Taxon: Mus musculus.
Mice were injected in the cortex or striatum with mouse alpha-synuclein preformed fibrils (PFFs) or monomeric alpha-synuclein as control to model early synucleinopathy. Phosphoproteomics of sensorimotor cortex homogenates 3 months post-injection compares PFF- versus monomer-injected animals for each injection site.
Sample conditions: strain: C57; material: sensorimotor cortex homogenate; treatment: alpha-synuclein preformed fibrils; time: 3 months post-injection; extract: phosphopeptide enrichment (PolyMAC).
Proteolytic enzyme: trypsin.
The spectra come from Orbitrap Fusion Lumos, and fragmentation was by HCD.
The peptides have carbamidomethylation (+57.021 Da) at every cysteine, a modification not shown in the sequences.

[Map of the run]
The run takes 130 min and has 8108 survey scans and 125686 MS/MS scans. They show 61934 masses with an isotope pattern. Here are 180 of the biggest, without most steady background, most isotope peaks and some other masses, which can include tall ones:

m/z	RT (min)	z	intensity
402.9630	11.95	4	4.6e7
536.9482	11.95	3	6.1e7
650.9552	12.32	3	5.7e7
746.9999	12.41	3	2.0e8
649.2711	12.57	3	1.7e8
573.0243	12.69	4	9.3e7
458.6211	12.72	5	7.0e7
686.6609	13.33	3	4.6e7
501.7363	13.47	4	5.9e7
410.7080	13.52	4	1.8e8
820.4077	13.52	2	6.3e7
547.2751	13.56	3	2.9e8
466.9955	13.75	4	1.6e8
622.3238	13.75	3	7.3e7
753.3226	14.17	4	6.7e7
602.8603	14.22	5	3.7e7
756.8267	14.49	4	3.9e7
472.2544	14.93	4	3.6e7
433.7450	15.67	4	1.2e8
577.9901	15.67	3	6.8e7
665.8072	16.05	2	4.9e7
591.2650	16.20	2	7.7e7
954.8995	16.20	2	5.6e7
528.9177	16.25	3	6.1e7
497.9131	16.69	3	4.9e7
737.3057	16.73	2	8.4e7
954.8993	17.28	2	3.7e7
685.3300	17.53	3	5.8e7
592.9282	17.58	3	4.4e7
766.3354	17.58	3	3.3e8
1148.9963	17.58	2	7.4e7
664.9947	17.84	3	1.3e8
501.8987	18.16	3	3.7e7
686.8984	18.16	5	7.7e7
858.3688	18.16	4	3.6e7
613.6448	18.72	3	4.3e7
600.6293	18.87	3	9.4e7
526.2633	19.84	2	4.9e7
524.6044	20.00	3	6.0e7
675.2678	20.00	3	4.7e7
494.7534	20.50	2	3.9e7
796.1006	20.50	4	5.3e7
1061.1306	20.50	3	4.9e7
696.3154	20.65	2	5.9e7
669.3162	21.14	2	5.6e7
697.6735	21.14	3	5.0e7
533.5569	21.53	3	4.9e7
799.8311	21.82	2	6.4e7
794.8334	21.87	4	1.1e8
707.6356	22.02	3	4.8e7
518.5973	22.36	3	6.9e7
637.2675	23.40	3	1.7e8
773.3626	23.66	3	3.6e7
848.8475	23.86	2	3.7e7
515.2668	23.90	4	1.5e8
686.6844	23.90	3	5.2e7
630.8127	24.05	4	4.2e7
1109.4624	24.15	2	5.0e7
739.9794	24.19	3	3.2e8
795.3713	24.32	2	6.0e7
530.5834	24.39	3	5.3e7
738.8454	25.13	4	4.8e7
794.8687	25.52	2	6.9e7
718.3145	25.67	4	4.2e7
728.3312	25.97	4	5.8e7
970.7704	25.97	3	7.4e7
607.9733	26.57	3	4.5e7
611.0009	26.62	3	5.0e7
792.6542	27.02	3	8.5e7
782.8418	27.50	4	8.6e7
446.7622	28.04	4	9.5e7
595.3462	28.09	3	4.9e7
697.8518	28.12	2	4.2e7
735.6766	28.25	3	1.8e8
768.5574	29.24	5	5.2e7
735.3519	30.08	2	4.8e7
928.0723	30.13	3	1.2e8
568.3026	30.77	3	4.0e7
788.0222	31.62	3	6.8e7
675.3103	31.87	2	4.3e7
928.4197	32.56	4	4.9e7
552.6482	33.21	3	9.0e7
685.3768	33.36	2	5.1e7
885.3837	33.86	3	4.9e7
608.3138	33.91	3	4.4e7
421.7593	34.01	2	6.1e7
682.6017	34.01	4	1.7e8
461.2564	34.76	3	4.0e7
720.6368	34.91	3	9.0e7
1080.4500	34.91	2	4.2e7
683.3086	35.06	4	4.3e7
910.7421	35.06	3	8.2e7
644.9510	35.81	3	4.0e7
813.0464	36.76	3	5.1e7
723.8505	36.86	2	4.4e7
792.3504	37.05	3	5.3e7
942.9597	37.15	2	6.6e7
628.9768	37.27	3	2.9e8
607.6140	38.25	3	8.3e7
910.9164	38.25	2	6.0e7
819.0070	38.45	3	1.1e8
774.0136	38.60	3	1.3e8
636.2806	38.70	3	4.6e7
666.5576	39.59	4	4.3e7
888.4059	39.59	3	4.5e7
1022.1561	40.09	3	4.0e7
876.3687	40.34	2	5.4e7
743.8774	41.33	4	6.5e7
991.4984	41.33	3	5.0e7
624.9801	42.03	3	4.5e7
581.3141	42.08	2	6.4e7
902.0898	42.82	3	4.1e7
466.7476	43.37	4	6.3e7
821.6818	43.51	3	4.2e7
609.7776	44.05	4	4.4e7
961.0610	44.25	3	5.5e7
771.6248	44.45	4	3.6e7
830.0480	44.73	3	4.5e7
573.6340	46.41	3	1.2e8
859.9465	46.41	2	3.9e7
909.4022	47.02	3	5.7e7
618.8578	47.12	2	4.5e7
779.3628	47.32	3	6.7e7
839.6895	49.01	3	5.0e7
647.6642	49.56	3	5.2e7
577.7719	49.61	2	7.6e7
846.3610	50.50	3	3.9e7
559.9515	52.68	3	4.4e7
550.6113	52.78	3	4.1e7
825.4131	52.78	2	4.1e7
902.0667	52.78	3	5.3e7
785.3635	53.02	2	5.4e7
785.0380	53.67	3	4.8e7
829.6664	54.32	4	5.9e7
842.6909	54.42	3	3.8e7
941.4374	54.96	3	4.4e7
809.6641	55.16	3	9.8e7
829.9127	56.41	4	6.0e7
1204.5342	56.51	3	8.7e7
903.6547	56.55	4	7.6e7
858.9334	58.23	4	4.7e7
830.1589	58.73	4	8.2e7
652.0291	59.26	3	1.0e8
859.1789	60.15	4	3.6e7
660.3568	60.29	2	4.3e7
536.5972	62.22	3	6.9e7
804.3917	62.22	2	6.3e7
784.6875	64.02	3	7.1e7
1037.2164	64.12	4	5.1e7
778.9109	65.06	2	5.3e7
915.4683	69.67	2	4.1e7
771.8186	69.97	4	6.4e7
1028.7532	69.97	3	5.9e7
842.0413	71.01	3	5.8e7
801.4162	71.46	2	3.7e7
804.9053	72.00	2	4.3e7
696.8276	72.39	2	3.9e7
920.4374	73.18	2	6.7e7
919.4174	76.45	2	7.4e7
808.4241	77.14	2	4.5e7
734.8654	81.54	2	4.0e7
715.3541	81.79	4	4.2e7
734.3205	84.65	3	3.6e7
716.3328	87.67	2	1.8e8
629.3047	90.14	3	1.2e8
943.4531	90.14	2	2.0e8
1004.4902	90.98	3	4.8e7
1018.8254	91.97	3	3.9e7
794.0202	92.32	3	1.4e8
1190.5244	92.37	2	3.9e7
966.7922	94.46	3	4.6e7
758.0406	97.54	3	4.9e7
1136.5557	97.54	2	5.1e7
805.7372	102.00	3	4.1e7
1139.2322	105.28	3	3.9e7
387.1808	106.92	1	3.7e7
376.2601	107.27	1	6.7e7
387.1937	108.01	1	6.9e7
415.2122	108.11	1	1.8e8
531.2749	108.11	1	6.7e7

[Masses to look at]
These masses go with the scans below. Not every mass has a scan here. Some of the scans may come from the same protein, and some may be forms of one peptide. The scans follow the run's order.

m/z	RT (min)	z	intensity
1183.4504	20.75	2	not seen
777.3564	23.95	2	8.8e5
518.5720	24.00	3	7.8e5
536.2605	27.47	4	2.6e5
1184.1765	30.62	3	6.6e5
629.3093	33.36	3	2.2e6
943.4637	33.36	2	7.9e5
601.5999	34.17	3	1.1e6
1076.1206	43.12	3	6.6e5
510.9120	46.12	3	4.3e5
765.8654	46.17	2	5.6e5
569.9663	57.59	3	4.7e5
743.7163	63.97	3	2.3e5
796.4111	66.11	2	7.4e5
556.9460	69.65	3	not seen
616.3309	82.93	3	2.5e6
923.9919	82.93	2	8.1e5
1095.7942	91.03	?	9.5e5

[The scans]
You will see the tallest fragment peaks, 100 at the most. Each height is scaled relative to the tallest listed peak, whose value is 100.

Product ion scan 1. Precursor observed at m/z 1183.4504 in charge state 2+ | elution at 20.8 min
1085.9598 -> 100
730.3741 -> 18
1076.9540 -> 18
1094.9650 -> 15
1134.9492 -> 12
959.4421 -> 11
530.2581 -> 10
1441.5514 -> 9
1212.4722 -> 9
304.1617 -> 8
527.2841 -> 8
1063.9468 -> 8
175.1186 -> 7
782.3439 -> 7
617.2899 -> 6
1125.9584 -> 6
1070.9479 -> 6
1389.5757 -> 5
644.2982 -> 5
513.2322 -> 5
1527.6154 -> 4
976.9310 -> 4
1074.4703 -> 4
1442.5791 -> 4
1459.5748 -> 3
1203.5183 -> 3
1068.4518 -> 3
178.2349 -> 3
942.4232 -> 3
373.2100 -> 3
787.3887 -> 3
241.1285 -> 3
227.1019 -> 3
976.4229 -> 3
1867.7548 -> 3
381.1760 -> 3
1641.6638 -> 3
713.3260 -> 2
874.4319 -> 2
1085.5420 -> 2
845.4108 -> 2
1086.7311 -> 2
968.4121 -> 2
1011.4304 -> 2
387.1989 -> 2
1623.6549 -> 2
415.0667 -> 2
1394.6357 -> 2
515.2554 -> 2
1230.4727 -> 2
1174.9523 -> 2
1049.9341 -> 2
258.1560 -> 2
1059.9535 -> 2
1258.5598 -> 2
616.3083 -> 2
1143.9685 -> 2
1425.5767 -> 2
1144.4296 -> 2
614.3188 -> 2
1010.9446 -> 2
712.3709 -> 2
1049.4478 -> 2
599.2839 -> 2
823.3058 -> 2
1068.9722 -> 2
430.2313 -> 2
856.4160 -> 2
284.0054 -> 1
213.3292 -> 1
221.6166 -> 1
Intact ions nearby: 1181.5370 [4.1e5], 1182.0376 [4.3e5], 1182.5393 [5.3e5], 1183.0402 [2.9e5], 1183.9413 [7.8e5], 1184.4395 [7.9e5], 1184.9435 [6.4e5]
Interpretation: CSS[Phospho]PVDMDHSNAEGGQSPGPEK
Probability: 85%
Competing matches: none in contention
From: Serine/threonine-protein phosphatase 6 regulatory subunit 2 (Ppp6r2, Q8R3Q2)
Explained peaks:
y5: 527.2841
y19^2+ M+1: 976.9310
y3: 373.2100
y19^2+: 976.4229
y16-17: 1623.6549
b3: 415.0667
y14: 1394.6357
parent-17^2+: 1174.9523
y6: 614.3188
y20-98^2+: 1010.9446
y4: 430.2313
y9: 856.4160

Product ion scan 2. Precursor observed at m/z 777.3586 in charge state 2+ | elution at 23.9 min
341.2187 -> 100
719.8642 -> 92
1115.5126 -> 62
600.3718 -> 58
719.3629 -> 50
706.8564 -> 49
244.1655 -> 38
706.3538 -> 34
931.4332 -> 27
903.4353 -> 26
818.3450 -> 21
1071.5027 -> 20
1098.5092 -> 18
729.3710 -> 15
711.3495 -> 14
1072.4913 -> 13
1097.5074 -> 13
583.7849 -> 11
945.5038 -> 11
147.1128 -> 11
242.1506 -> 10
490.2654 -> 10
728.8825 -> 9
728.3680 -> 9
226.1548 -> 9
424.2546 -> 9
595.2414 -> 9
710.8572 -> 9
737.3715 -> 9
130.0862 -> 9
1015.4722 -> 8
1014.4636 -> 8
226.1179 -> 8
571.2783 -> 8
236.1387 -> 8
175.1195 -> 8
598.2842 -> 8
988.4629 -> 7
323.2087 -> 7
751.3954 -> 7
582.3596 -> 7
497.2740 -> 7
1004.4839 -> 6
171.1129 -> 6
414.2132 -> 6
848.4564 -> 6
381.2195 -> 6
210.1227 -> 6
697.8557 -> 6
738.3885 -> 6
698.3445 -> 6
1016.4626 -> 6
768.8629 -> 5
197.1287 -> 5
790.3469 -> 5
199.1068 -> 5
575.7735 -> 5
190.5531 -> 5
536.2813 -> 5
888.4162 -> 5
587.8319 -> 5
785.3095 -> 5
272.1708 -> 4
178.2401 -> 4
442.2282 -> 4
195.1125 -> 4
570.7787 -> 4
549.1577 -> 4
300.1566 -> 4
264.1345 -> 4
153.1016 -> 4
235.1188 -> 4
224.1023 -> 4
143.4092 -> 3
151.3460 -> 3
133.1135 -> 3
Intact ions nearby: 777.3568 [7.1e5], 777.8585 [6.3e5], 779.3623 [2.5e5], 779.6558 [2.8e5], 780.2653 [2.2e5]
Interpretation: RQEMESGITT[Phospho]PPK
Probability: 85%
Competing matches: RQEMESGIT[Phospho]TPPK 10%
Positional isomers that this scan does not fully resolve.
From: Neurofibromin (Nf1, Q04690)
Explained peaks under the best match:
y3: 341.2187
b10-98: 1115.5126
y2: 244.1655
b8: 931.4332
a8: 903.4353
b7: 818.3450
y1: 147.1128
parent-98^2+: 728.3680
y2-18: 226.1548
y4-98: 424.2546
y1-17: 130.0862
b9-18 M+1: 1015.4722
b9-18: 1014.4636
y3-18: 323.2087
b3: 414.2132
a7: 790.3469

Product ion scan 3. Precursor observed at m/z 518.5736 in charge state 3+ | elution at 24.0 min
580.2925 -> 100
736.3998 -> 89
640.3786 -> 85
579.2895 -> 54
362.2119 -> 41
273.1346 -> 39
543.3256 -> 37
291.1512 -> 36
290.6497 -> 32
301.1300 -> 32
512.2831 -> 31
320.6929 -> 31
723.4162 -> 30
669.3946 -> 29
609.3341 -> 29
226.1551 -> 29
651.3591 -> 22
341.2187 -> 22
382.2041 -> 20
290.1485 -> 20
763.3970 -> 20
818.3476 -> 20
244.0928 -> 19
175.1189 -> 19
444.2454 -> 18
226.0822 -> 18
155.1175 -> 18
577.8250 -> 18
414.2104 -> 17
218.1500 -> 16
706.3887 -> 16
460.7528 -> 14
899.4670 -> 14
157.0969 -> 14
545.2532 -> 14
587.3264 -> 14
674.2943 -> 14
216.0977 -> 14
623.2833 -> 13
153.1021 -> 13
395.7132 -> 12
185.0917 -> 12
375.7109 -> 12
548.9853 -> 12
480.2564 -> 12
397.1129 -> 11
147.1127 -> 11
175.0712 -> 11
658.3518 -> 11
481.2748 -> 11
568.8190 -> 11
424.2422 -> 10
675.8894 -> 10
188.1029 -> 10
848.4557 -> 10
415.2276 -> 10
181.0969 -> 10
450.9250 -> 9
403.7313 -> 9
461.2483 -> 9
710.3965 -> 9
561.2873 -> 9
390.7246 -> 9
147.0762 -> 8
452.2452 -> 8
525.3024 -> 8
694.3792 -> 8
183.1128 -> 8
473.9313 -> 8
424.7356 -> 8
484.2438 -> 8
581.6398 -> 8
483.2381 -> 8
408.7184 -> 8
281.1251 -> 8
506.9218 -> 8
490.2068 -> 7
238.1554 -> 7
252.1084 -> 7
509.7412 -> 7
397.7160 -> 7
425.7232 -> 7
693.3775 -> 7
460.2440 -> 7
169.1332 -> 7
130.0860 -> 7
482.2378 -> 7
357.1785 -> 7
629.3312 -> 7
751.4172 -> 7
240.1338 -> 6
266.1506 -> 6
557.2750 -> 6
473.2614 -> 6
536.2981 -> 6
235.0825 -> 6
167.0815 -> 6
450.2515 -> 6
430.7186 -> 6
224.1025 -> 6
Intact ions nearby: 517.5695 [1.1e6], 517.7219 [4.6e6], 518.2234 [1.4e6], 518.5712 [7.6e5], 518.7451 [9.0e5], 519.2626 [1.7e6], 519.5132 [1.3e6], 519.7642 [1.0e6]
Same neutral mass as scan 2, at another charge and at about the same time. The peaks in common include that scan's b3, b7, y1 and y3.
Interpretation: RQEMESGITT[Phospho]PPK
Probability: 65%
Competing matches: RQEMESGIT[Phospho]TPPK 20%
Positional isomers that this scan does not fully resolve.
From: Neurofibromin (Nf1, Q04690)
Explained peaks under the best match:
y2-18: 226.1551
y3: 341.2187
b7: 818.3476
b3: 414.2104
b4: 545.2532
b5: 674.2943
y5: 623.2833
y1: 147.1127
y5-98: 525.3024
y1-17: 130.0860

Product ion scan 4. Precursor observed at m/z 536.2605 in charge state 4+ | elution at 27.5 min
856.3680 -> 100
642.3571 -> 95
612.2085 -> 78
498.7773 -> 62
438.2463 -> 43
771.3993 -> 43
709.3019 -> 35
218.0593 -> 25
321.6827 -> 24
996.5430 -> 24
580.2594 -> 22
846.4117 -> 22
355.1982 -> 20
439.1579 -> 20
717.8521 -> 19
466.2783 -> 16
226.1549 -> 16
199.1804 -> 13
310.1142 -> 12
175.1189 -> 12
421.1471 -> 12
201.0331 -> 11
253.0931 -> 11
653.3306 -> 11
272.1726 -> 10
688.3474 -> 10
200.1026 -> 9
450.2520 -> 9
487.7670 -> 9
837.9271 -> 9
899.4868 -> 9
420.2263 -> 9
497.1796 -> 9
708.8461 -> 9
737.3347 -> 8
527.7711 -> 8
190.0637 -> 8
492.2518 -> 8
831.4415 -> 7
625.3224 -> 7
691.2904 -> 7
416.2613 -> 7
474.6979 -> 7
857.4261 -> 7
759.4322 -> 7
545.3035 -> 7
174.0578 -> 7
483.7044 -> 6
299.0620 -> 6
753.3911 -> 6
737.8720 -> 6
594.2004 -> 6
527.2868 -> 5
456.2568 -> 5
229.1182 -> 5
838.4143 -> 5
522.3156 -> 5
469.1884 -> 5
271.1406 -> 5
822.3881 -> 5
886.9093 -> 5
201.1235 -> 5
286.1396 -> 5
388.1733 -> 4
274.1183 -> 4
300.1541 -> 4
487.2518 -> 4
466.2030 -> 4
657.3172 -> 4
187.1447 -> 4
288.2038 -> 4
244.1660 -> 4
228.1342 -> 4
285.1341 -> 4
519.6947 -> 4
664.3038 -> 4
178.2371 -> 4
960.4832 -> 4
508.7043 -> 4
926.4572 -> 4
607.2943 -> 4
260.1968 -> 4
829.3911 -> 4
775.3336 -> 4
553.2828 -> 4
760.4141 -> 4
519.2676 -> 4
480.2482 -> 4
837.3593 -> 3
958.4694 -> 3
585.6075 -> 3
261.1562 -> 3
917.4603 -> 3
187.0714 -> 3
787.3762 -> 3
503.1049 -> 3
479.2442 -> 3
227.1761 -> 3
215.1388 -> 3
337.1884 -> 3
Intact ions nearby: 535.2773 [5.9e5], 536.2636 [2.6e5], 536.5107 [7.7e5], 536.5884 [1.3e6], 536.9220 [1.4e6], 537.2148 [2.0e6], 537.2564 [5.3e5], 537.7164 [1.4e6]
Interpretation: AAGAVEAVCTGHTGKVS[Phospho]PPPR
Probability: 85%
Competing matches: none in contention
From: Serine/threonine-protein phosphatase 6 regulatory subunit 2 (Ppp6r2, Q8R3Q2)
Explained peaks:
y4: 466.2783
y1: 175.1189
y2: 272.1726
y13-98^2+: 688.3474
b3: 200.1026
y16-98^2+: 837.9271
y13^2+: 737.3347
y14-98^2+: 737.8720
b18-98^2+: 838.4143
b4: 271.1406
y15^2+: 822.3881
y16^2+: 886.9093
y12^2+: 657.3172
b9: 829.3911
y8: 917.4603
Likely also present: GCFECCIK/2 at m/z 537.22, with b2 218.0593, y2 260.1968, y3 420.2263, y4 580.2594, y5 709.3019, y6 856.3680

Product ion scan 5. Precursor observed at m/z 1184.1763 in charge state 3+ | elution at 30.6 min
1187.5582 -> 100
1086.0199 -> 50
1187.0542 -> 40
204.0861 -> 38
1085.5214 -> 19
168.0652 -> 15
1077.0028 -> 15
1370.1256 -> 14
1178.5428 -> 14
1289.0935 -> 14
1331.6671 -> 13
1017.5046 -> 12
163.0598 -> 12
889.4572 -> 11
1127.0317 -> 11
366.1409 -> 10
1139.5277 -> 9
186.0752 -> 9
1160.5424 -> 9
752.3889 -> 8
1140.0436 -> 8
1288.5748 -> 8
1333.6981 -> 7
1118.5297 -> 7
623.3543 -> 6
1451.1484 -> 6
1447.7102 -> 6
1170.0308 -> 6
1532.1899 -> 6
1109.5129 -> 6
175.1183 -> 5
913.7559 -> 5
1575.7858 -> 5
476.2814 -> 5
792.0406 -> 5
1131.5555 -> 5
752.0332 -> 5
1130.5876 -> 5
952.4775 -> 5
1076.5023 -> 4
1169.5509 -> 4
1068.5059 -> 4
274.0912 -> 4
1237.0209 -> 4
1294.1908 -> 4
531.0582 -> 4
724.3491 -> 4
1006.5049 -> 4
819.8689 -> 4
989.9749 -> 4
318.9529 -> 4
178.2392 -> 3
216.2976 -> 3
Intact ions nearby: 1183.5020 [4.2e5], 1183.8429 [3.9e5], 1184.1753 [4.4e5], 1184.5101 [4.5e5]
Interpretation: HEN[Glycan:HexNAc2Hex6]NTKDNSIQHEFSLTR isolated at M+2
Probability: 90%
Competing matches: none in contention
From: Thy-1 membrane glycoprotein (Thy1, P01831)
Explained peaks:
Y1^2+ M+1: 1187.5582
Y0^2+ M+1: 1086.0199
Y1^2+: 1187.0542
HexNAc oxonium: 204.0861
Y0^2+: 1085.5214
HexNAc-2H2O oxonium: 168.0652
y11: 1331.6671
y8: 1017.5046
y7: 889.4572
HexHexNAc oxonium: 366.1409
HexNAc-H2O oxonium: 186.0752
y6: 752.3889
Y2^2+: 1288.5748
y5: 623.3543
y1: 175.1183
y4: 476.2814
y9: 1130.5876
y16^2+: 952.4775
b6: 724.3491

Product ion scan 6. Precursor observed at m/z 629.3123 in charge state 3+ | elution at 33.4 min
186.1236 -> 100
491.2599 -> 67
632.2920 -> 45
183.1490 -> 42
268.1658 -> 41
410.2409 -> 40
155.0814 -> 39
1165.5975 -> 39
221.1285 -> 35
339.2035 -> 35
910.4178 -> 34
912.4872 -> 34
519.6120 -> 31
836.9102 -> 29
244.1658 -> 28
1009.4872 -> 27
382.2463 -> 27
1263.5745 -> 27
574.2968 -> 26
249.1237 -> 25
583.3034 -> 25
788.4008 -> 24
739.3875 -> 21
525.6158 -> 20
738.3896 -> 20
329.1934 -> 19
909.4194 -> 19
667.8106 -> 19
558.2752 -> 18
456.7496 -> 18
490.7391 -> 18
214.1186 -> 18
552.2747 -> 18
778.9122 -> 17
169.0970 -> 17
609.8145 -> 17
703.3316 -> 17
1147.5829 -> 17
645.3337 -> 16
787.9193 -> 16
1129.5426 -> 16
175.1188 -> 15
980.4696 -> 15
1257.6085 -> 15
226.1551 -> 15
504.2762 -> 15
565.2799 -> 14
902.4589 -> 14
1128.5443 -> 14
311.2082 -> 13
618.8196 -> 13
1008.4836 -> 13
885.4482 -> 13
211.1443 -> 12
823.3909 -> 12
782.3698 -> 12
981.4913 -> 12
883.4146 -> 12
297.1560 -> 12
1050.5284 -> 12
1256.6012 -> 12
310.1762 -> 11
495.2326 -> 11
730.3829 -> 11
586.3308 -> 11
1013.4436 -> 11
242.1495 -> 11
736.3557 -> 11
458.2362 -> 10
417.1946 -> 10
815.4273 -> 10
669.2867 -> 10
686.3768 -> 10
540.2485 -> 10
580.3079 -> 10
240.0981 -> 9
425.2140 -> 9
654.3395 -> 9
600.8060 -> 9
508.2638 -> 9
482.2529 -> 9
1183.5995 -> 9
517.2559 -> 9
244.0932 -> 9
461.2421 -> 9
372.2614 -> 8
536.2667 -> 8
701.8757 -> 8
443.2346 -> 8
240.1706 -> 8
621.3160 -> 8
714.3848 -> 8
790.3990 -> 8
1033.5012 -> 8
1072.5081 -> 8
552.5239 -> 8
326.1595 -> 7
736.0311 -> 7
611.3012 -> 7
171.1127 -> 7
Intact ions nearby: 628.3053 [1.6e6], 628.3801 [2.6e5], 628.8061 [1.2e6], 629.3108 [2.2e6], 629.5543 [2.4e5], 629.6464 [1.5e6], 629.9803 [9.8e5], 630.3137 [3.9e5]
Interpretation: NVPGLAAPSS[Phospho]PTQKEGPR
Probability: 98%
Competing matches: none in contention
From: Serine/threonine-protein phosphatase 6 regulatory subunit 2 (Ppp6r2, Q8R3Q2)
Explained peaks:
a2: 186.1236
y9-98^2+: 491.2599
y11^2+: 632.2920
internal-PGL: 268.1658
internal-PGLAA: 410.2409
y11-98: 1165.5975
internal-PGLA: 339.2035
y8: 912.4872
y16^2+: 836.9102
y11: 1263.5745
y11-98^2+: 583.3034
y15-98^2+: 739.3875
y3: 329.1934
y12^2+: 667.8106
y16^3+: 558.2752
y8^2+: 456.7496
b2: 214.1186
y13^2+: 703.3316
y16-98^2+: 787.9193
y1: 175.1188
y12-98^2+: 618.8196
b15-98^2+: 730.3829
y5: 586.3308
internal-GLA: 242.1495
y4: 458.2362
y9^2+: 540.2485
y13-98^2+: 654.3395
y6: 714.3848

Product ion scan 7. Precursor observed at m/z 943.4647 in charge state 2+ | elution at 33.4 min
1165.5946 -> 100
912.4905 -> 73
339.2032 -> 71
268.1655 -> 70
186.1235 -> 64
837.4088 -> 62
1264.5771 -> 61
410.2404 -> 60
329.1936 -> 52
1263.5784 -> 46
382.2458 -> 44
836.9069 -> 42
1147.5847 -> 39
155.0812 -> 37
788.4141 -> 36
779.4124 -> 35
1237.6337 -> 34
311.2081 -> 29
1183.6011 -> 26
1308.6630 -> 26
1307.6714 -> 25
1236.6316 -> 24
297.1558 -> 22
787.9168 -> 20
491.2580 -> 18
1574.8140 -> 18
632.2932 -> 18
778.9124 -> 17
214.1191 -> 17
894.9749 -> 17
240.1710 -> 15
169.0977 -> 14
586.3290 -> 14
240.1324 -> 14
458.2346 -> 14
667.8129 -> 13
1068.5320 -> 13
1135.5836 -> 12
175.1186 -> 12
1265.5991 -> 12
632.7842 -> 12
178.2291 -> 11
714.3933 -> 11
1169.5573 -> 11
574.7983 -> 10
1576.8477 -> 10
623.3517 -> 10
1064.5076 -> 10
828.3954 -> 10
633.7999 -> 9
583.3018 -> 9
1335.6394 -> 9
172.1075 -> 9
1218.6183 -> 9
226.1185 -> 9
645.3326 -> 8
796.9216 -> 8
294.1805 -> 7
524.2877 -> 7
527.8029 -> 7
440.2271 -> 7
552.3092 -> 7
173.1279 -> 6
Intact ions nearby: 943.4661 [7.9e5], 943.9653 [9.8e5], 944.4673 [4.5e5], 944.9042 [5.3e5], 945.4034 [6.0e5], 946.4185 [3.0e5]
The same neutral mass as scan 6, in a different charge state and at about the same time. Shared peaks include scan 6's y4, y5, y6, y8, y11, y11^2+, y12^2+ and y16^2+.
Interpretation: NVPGLAAPSS[Phospho]PTQKEGPR
Probability: 95%
Competing matches: none in contention
From: Serine/threonine-protein phosphatase 6 regulatory subunit 2 (Ppp6r2, Q8R3Q2)
Explained peaks:
y11-98: 1165.5946
y8: 912.4905
internal-PGLA: 339.2032
internal-PGL: 268.1655
a2: 186.1235
y16^2+ M+1: 837.4088
y11 M+1: 1264.5771
internal-PGLAA: 410.2404
y3: 329.1936
y11: 1263.5784
y16^2+: 836.9069
internal-PG: 155.0812
y16-98^2+ M+1: 788.4141
y12-98 M+1: 1237.6337
y13-98: 1307.6714
y12-98: 1236.6316
y16-98^2+: 787.9168
y9-98^2+: 491.2580
y16-98: 1574.8140
y11^2+: 632.2932
b2: 214.1191
internal-AP: 169.0977
y5: 586.3290
internal-AAP: 240.1324
y4: 458.2346
y12^2+: 667.8129
y10-98: 1068.5320
y1: 175.1186
y6: 714.3933
b7: 623.3517
y16-17^2+: 828.3954
y11-98^2+: 583.3018
y4-18: 440.2271
b6: 552.3092

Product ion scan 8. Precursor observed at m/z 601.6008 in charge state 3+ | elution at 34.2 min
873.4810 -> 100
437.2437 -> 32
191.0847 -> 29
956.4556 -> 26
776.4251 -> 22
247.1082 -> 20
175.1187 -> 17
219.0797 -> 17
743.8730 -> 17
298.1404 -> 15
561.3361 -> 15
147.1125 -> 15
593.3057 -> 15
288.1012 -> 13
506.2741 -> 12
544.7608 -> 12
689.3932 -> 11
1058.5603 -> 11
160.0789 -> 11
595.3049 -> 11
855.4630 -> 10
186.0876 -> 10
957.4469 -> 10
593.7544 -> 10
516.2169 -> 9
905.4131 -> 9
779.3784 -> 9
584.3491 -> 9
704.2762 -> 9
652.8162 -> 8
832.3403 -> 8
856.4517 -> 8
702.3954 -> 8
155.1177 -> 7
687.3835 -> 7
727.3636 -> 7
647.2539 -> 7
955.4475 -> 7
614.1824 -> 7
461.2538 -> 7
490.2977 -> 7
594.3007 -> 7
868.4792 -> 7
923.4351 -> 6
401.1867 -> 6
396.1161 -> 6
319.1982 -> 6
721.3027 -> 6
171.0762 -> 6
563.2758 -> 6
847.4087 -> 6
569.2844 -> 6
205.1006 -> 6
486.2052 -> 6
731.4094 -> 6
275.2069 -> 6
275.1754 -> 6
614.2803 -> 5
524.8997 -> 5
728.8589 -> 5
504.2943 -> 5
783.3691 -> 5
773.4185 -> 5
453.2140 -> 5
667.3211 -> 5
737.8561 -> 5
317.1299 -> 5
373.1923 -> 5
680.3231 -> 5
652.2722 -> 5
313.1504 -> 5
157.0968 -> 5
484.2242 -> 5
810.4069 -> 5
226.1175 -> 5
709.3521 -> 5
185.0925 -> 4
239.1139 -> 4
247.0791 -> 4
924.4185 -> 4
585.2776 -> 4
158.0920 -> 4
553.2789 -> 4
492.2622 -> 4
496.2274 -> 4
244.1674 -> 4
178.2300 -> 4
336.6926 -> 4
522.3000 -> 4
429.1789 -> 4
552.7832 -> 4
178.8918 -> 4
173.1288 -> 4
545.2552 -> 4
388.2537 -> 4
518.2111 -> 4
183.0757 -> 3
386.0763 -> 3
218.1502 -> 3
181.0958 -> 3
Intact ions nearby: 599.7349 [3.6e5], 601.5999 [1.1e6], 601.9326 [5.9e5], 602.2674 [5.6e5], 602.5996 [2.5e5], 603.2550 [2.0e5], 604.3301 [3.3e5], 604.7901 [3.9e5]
Interpretation: SMS[Phospho]LDMGQPSQANTKK
Probability: 98%
Competing matches: none in contention
From: Neurofibromin (Nf1, Q04690)
Explained peaks:
y8: 873.4810
y8^2+: 437.2437
a2: 191.0847
y7: 776.4251
b2: 219.0797
y14-98^2+: 743.8730
y5: 561.3361
y1: 147.1125
b3-98: 288.1012
y6: 689.3932
y10: 1058.5603
y11^2+: 595.3049
y8-18: 855.4630
internal-GQ: 186.0876
b5-98: 516.2169
b7-98: 704.2762
y12^2+: 652.8162
b8-98: 832.3403
y8-17: 856.4517
b6-98: 647.2539
b5: 614.1824
y4: 490.2977
b4-98: 401.1867
internal-S[Phospho]LD: 396.1161
y2: 275.2069
internal-MGQ: 317.1299
internal-QPS: 313.1504
internal-PS-28: 157.0968
internal-QP: 226.1175
y13^2+: 709.3521
internal-PS: 185.0925
internal-GQ-28: 158.0920
y9-18^2+: 492.2622
y6-17^2+: 336.6926
b3: 386.0763

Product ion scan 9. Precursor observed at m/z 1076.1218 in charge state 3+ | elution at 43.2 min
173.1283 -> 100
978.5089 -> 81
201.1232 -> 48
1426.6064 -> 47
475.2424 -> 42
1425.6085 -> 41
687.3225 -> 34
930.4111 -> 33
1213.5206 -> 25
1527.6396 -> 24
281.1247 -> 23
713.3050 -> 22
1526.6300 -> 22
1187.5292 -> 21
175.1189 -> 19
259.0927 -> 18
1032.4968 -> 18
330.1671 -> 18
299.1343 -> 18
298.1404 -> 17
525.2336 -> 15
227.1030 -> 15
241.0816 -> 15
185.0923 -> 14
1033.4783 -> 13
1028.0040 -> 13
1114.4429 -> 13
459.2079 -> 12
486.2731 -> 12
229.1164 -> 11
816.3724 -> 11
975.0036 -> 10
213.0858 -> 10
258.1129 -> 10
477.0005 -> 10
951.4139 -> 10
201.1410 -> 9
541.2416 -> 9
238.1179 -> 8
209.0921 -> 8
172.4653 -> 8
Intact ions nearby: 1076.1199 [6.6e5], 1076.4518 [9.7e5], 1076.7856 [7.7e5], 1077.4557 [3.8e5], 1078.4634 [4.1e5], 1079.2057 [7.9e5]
Interpretation: TVEEPSNPEASSSTSVTPDVS[Phospho]DNEPDHYR
Probability: 90%
Competing matches: none in contention
From: Phosphatidylinositol 3,4,5-trisphosphate 3-phosphatase and dual-specificity protein phosphatase PTEN (Pten, Q3UUN5)
Explained peaks:
a2: 173.1283
b2: 201.1232
y12-98 M+1: 1426.6064
y3: 475.2424
y12-98: 1425.6085
y5: 687.3225
y7: 930.4111
y10-98: 1213.5206
internal-PSN-18: 281.1247
y12-98^2+: 713.3050
b28^2+: 1526.6300
y1: 175.1189
internal-EE: 259.0927
b3: 330.1671
internal-PSN: 299.1343
internal-PEA: 298.1404
internal-PSNPE: 525.2336
internal-EP: 227.1030
internal-EE-18: 241.0816
internal-PS: 185.0923
y9-98: 1114.4429
b4: 459.2079
y6: 816.3724
internal-PD: 213.0858
internal-EP-18: 209.0921

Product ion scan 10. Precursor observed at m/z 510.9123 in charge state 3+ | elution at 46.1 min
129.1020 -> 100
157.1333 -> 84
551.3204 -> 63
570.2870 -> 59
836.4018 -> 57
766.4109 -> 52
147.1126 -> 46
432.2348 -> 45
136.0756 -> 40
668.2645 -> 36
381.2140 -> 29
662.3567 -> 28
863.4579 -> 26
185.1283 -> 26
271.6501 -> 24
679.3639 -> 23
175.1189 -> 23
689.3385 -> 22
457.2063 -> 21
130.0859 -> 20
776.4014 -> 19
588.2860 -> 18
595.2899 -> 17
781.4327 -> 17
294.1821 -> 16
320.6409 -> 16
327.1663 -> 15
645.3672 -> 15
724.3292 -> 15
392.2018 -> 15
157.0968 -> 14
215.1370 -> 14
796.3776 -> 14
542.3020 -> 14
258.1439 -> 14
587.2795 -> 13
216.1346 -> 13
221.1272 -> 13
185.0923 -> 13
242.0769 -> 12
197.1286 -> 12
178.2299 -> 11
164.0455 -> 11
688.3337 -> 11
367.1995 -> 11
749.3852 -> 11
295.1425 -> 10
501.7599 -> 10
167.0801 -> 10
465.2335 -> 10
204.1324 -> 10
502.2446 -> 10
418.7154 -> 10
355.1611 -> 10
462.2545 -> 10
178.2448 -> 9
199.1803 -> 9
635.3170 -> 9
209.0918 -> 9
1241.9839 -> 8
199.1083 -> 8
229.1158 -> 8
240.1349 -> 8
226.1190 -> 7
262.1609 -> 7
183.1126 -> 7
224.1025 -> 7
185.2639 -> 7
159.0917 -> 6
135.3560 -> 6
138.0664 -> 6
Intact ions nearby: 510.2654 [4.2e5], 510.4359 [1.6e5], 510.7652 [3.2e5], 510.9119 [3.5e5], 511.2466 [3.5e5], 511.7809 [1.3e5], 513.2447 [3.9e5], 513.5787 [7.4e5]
Interpretation: SKDS[Phospho]GLPSQGLSFK
Probability: 95%
Competing matches: none in contention
From: Disks large homolog 2 (Dlg2, Q91XM9)
Explained peaks:
y1-18: 129.1020
y5: 551.3204
b6-98: 570.2870
y7: 766.4109
y1: 147.1126
y8^2+: 432.2348
b6: 668.2645
y3: 381.2140
y6-17: 662.3567
y8: 863.4579
b5-98: 457.2063
y1-17: 130.0859
y2: 294.1821
internal-GLS: 258.1439
b2: 216.1346
y7-17: 749.3852
b2-17: 199.1083
internal-GLS-18: 240.1349

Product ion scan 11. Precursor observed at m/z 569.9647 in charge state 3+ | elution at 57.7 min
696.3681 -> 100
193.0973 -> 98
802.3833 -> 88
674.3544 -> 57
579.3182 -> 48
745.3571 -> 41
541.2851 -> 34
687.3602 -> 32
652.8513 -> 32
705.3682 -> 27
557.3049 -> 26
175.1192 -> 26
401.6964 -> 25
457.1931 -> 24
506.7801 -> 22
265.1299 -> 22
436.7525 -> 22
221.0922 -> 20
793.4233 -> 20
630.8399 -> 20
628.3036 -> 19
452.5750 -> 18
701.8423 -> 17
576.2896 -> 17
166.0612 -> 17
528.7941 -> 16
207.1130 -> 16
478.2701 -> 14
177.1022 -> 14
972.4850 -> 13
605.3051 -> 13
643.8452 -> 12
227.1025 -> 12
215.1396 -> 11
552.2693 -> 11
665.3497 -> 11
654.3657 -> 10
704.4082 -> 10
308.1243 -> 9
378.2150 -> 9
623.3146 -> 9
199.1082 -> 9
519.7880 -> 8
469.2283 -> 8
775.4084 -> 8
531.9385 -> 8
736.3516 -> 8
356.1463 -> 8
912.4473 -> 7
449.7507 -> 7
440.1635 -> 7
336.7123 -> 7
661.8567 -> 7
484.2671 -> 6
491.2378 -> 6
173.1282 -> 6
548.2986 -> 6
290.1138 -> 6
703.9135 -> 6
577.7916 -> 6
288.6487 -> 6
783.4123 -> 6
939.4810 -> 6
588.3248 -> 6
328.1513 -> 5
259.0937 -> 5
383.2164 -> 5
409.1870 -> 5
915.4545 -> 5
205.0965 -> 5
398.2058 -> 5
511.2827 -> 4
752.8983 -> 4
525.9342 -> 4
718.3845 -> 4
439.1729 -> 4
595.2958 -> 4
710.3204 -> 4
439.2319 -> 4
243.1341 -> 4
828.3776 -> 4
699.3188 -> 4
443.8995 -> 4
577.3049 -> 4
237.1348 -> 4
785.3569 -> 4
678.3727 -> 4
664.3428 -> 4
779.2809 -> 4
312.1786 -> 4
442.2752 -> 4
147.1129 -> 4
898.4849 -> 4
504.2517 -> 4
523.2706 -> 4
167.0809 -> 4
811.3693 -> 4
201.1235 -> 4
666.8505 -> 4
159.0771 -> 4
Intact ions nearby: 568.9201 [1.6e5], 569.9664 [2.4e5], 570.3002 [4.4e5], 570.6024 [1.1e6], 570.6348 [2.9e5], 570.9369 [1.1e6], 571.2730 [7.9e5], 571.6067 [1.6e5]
Interpretation: [Formyl]-HVLSGTLGIPEHTYR
Probability: 85%
Competing matches: none in contention
From: Thy-1 membrane glycoprotein (Thy1, P01831)
Explained peaks:
y6: 802.3833
y1: 175.1192
y6^2+: 401.6964
b2: 265.1299
b8: 793.4233
y4: 576.2896
b1: 166.0612
y8: 972.4850
b6-18: 605.3051
b3: 378.2150
b6: 623.3146
b8-18: 775.4084
y4^2+: 288.6487
b7-18: 718.3845
y3: 439.2319
a2: 237.1348
y6-17: 785.3569
b5-18: 504.2517

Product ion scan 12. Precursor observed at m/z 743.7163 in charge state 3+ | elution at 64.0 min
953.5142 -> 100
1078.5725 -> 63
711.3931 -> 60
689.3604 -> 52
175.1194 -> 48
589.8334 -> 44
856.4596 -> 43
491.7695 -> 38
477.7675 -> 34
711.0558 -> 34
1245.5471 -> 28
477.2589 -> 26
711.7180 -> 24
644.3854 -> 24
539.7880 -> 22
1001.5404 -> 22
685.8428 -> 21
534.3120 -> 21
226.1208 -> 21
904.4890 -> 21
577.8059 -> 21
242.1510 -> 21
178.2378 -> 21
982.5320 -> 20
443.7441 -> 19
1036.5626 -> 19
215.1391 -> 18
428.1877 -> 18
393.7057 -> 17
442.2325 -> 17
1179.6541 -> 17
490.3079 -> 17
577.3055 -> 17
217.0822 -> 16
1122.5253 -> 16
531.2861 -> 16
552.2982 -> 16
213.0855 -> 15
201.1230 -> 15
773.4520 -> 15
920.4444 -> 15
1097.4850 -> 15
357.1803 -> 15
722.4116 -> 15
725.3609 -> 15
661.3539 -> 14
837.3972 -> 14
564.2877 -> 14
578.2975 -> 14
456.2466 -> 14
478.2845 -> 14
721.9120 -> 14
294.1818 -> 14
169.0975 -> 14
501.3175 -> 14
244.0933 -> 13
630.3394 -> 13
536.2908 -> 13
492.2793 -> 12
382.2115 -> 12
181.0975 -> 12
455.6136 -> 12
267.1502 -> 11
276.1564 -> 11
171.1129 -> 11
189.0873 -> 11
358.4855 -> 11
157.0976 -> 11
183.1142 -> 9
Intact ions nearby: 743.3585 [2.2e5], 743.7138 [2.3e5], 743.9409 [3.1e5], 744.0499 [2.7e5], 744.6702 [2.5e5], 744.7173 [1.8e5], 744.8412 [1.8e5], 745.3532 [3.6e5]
Interpretation: FFTRHPPVLT[Phospho]PPDQEVIR
Probability: 99%
Competing matches: none in contention
From: Isoform Beta-II of Protein kinase C beta type (Prkcb, P68404-2)
Explained peaks:
y8: 953.5142
b9-17: 1078.5725
parent-98^3+ M+1: 711.3931
b5: 689.3604
y1: 175.1194
b10-98^2+: 589.8334
y7: 856.4596
b8^2+: 491.7695
parent-98^3+: 711.0558
y8^2+: 477.2589
y5: 644.3854
b9-17^2+: 539.7880
b8: 982.5320
y9-98: 1036.5626
b6^2+: 393.7057
b7^2+: 442.2325
b4: 552.2982
internal-QEV: 357.1803
y13-98^2+ M+1: 722.4116
y13-98^2+: 721.9120
internal-PPV: 294.1818
internal-DQ: 244.0933
a2: 267.1502

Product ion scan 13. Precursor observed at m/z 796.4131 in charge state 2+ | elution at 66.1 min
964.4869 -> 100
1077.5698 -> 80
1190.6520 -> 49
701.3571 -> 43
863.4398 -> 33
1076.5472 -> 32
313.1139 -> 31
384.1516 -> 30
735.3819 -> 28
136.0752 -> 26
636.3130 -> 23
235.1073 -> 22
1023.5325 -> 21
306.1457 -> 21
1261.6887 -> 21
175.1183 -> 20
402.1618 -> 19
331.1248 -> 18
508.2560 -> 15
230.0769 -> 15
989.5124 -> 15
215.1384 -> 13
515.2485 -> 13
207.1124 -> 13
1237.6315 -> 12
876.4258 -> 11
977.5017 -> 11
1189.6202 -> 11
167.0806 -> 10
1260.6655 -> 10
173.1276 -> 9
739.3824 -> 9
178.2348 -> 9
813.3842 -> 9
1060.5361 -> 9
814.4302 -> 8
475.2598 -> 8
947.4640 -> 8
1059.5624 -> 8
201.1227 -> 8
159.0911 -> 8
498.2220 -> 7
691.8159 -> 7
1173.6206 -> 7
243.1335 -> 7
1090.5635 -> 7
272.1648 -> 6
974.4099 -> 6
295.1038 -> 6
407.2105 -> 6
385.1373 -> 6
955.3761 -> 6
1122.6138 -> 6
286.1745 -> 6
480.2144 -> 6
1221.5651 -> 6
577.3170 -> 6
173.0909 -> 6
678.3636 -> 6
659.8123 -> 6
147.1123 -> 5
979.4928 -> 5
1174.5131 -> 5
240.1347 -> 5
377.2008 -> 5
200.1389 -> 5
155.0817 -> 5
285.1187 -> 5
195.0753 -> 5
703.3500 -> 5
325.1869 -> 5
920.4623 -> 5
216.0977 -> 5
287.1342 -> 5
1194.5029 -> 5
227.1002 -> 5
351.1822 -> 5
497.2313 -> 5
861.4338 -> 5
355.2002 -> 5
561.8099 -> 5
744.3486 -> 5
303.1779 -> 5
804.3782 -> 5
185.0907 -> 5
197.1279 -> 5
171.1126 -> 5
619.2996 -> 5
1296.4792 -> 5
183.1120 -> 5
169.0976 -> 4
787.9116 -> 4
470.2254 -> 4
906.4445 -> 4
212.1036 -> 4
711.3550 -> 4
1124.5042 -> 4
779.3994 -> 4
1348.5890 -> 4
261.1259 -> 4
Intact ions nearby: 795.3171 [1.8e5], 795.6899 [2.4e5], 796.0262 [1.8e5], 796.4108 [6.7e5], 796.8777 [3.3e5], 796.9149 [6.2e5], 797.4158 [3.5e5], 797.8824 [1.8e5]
Interpretation: DNTALLTQVQTTMR
Probability: 99%
Competing matches: none in contention
From: Dynactin subunit 2 (Dctn2, Q99KJ8)
Explained peaks:
y8: 964.4869
y9: 1077.5698
y10: 1190.6520
y7: 863.4398
b3-18: 313.1139
b4-18: 384.1516
y6: 735.3819
y5: 636.3130
y11: 1261.6887
y1: 175.1183
b4: 402.1618
b3: 331.1248
y4: 508.2560
b2: 230.0769
internal-LT: 215.1384
b5: 515.2485
y9-17: 1060.5361
y8-17: 947.4640
y9-18: 1059.5624
b5-17: 498.2220
y10-17: 1173.6206
y3: 407.2105
b4-17: 385.1373
internal-TAL: 286.1745
internal-TA: 173.0909
internal-TA-18: 155.0817
internal-NT: 216.0977
internal-NTA: 287.1342
b5-18: 497.2313
internal-LT-18: 197.1279

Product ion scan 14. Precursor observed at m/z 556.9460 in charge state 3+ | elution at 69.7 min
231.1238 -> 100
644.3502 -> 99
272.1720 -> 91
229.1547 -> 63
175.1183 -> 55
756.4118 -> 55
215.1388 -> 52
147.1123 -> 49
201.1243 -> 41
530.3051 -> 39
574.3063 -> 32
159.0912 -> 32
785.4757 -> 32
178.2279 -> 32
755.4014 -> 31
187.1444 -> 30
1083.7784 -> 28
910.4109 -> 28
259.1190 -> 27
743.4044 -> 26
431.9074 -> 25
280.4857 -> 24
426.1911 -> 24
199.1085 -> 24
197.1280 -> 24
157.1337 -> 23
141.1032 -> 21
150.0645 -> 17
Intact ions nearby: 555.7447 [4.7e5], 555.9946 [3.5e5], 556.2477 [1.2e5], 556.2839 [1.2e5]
Interpretation: VTSLT[Phospho]ACLVNQNLR
Probability: 50%
Competing matches: VTS[Phospho]LTACLVNQNLR 40%
Positional isomers that this scan does not fully resolve.
From: Thy-1 membrane glycoprotein (Thy1, P01831)
Explained peaks under the best match:
y5: 644.3502
y1: 175.1183
b2: 201.1243
y4: 530.3051
y6: 743.4044

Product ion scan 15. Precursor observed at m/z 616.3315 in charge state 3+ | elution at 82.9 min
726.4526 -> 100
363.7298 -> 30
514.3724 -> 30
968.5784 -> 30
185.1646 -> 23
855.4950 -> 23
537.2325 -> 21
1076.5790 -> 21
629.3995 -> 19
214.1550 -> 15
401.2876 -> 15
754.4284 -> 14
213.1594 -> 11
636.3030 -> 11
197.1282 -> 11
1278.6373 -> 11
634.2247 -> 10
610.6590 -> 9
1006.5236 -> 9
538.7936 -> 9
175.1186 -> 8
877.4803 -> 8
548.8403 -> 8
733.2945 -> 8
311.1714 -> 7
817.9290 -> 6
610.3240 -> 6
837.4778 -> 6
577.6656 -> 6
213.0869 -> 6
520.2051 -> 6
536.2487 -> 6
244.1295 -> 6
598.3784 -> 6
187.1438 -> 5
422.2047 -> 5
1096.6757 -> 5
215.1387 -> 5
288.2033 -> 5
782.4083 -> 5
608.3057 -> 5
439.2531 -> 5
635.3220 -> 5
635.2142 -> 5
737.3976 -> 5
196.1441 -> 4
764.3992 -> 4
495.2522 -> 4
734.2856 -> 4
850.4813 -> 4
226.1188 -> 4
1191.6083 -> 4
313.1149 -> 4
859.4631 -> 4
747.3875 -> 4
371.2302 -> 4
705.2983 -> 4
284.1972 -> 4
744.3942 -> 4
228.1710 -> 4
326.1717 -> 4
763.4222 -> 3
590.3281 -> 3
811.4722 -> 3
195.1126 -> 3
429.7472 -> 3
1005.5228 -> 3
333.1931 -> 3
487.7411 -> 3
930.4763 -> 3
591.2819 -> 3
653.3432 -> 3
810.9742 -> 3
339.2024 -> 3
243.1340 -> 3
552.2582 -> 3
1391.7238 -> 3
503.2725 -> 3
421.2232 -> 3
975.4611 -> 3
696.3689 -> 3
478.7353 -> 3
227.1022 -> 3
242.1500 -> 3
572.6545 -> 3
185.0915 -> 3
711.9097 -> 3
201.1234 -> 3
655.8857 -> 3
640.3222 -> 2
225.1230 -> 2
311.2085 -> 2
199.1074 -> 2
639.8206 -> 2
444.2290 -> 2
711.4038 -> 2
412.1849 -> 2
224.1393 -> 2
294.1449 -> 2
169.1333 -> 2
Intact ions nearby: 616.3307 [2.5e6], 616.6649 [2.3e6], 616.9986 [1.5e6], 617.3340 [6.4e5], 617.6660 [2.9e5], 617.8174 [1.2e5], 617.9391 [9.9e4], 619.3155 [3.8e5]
Interpretation: QIS[Phospho]QDVKLEPDILLR
Probability: 99%
Competing matches: none in contention
From: AMP deaminase 2 (Ampd2, Q9DBT5)
Explained peaks:
y6: 726.4526
y6^2+: 363.7298
y4: 514.3724
y8: 968.5784
y7: 855.4950
y5: 629.3995
a2: 214.1550
y3: 401.2876
y13-98^2+: 754.4284
b5-18: 634.2247
parent-17^3+: 610.6590
y1: 175.1186
y9^2+: 548.8403
b6-18: 733.2945
b3-98: 311.1714
parent-18^3+: 610.3240
y7-18: 837.4778
internal-PD: 213.0869
y10^2+: 598.3784
y9: 1096.6757
internal-LE-28: 215.1387
y2: 288.2033
internal-PDIL: 439.2531
b5-17: 635.2142
internal-KLE: 371.2302
internal-VK: 228.1710
internal-PDI: 326.1717
y14-98^2+ M+1: 811.4722
b8-18^2+: 487.7411
y14-98^2+: 810.9742
internal-LE: 243.1340
b9-18^2+: 552.2582
b8-17: 975.4611
internal-EP: 227.1022
b2: 242.1500
internal-PD-28: 185.0915
y12-17^2+ M+1: 711.9097
y11^2+: 655.8857
b2-17: 225.1230
internal-EP-28: 199.1074
y12-17^2+: 711.4038
b2-18: 224.1393
Likely also present: IVAATLSDPELFKEWK/3 at m/z 616.34, with b2 213.1594, b3 284.1972, y2 333.1931, y4 590.3281, y5 737.3976, y6 850.4813, y8 1076.5790, y9 1191.6083, y10 1278.6373, y11 1391.7238

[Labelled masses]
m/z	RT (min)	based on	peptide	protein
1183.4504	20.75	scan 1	CSS[Phospho]PVDMDHSNAEGGQSPGPEK	Ppp6r2
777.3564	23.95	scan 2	RQEMESGITT[Phospho]PPK (site uncertain)	Nf1
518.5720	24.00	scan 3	RQEMESGITT[Phospho]PPK (site uncertain)	Nf1
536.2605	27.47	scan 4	AAGAVEAVCTGHTGKVS[Phospho]PPPR	Ppp6r2
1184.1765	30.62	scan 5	HEN[Glycan:HexNAc2Hex6]NTKDNSIQHEFSLTR isolated at M+2	Thy1
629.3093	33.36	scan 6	NVPGLAAPSS[Phospho]PTQKEGPR	Ppp6r2
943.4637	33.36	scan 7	NVPGLAAPSS[Phospho]PTQKEGPR	Ppp6r2
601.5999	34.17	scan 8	SMS[Phospho]LDMGQPSQANTKK	Nf1
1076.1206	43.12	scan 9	TVEEPSNPEASSSTSVTPDVS[Phospho]DNEPDHYR	Pten
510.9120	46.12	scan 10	SKDS[Phospho]GLPSQGLSFK	Dlg2
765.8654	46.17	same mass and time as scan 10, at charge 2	SKDS[Phospho]GLPSQGLSFK	Dlg2
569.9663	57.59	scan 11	[Formyl]-HVLSGTLGIPEHTYR	Thy1
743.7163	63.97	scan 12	FFTRHPPVLT[Phospho]PPDQEVIR	Prkcb
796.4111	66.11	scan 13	DNTALLTQVQTTMR	Dctn2
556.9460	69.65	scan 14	VTSLT[Phospho]ACLVNQNLR (site uncertain)	Thy1
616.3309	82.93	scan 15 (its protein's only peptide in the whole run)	QIS[Phospho]QDVKLEPDILLR	Ampd2 (rests on one peptide)
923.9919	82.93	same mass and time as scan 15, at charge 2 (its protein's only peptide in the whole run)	QIS[Phospho]QDVKLEPDILLR	Ampd2 (rests on one peptide)
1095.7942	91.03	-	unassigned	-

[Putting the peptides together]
- Scans 1, 4, 6 and 7: 3 peptides of Serine/threonine-protein phosphatase 6 regulatory subunit 2 (Ppp6r2, Q8R3Q2). These scans cover residues 661-678, 744-765 and 804-824 of its 923 residues.
- Scans 2, 3 and 8: 2 peptides of Neurofibromin (Nf1, Q04690). These scans cover residues 2523-2538 and 2558-2570 of its 2841 residues.
- Scans 5, 11 and 14: 3 peptides of Thy-1 membrane glycoprotein (Thy1, P01831). These scans cover residues 22-35, 40-57 and 62-76 of its 162 residues.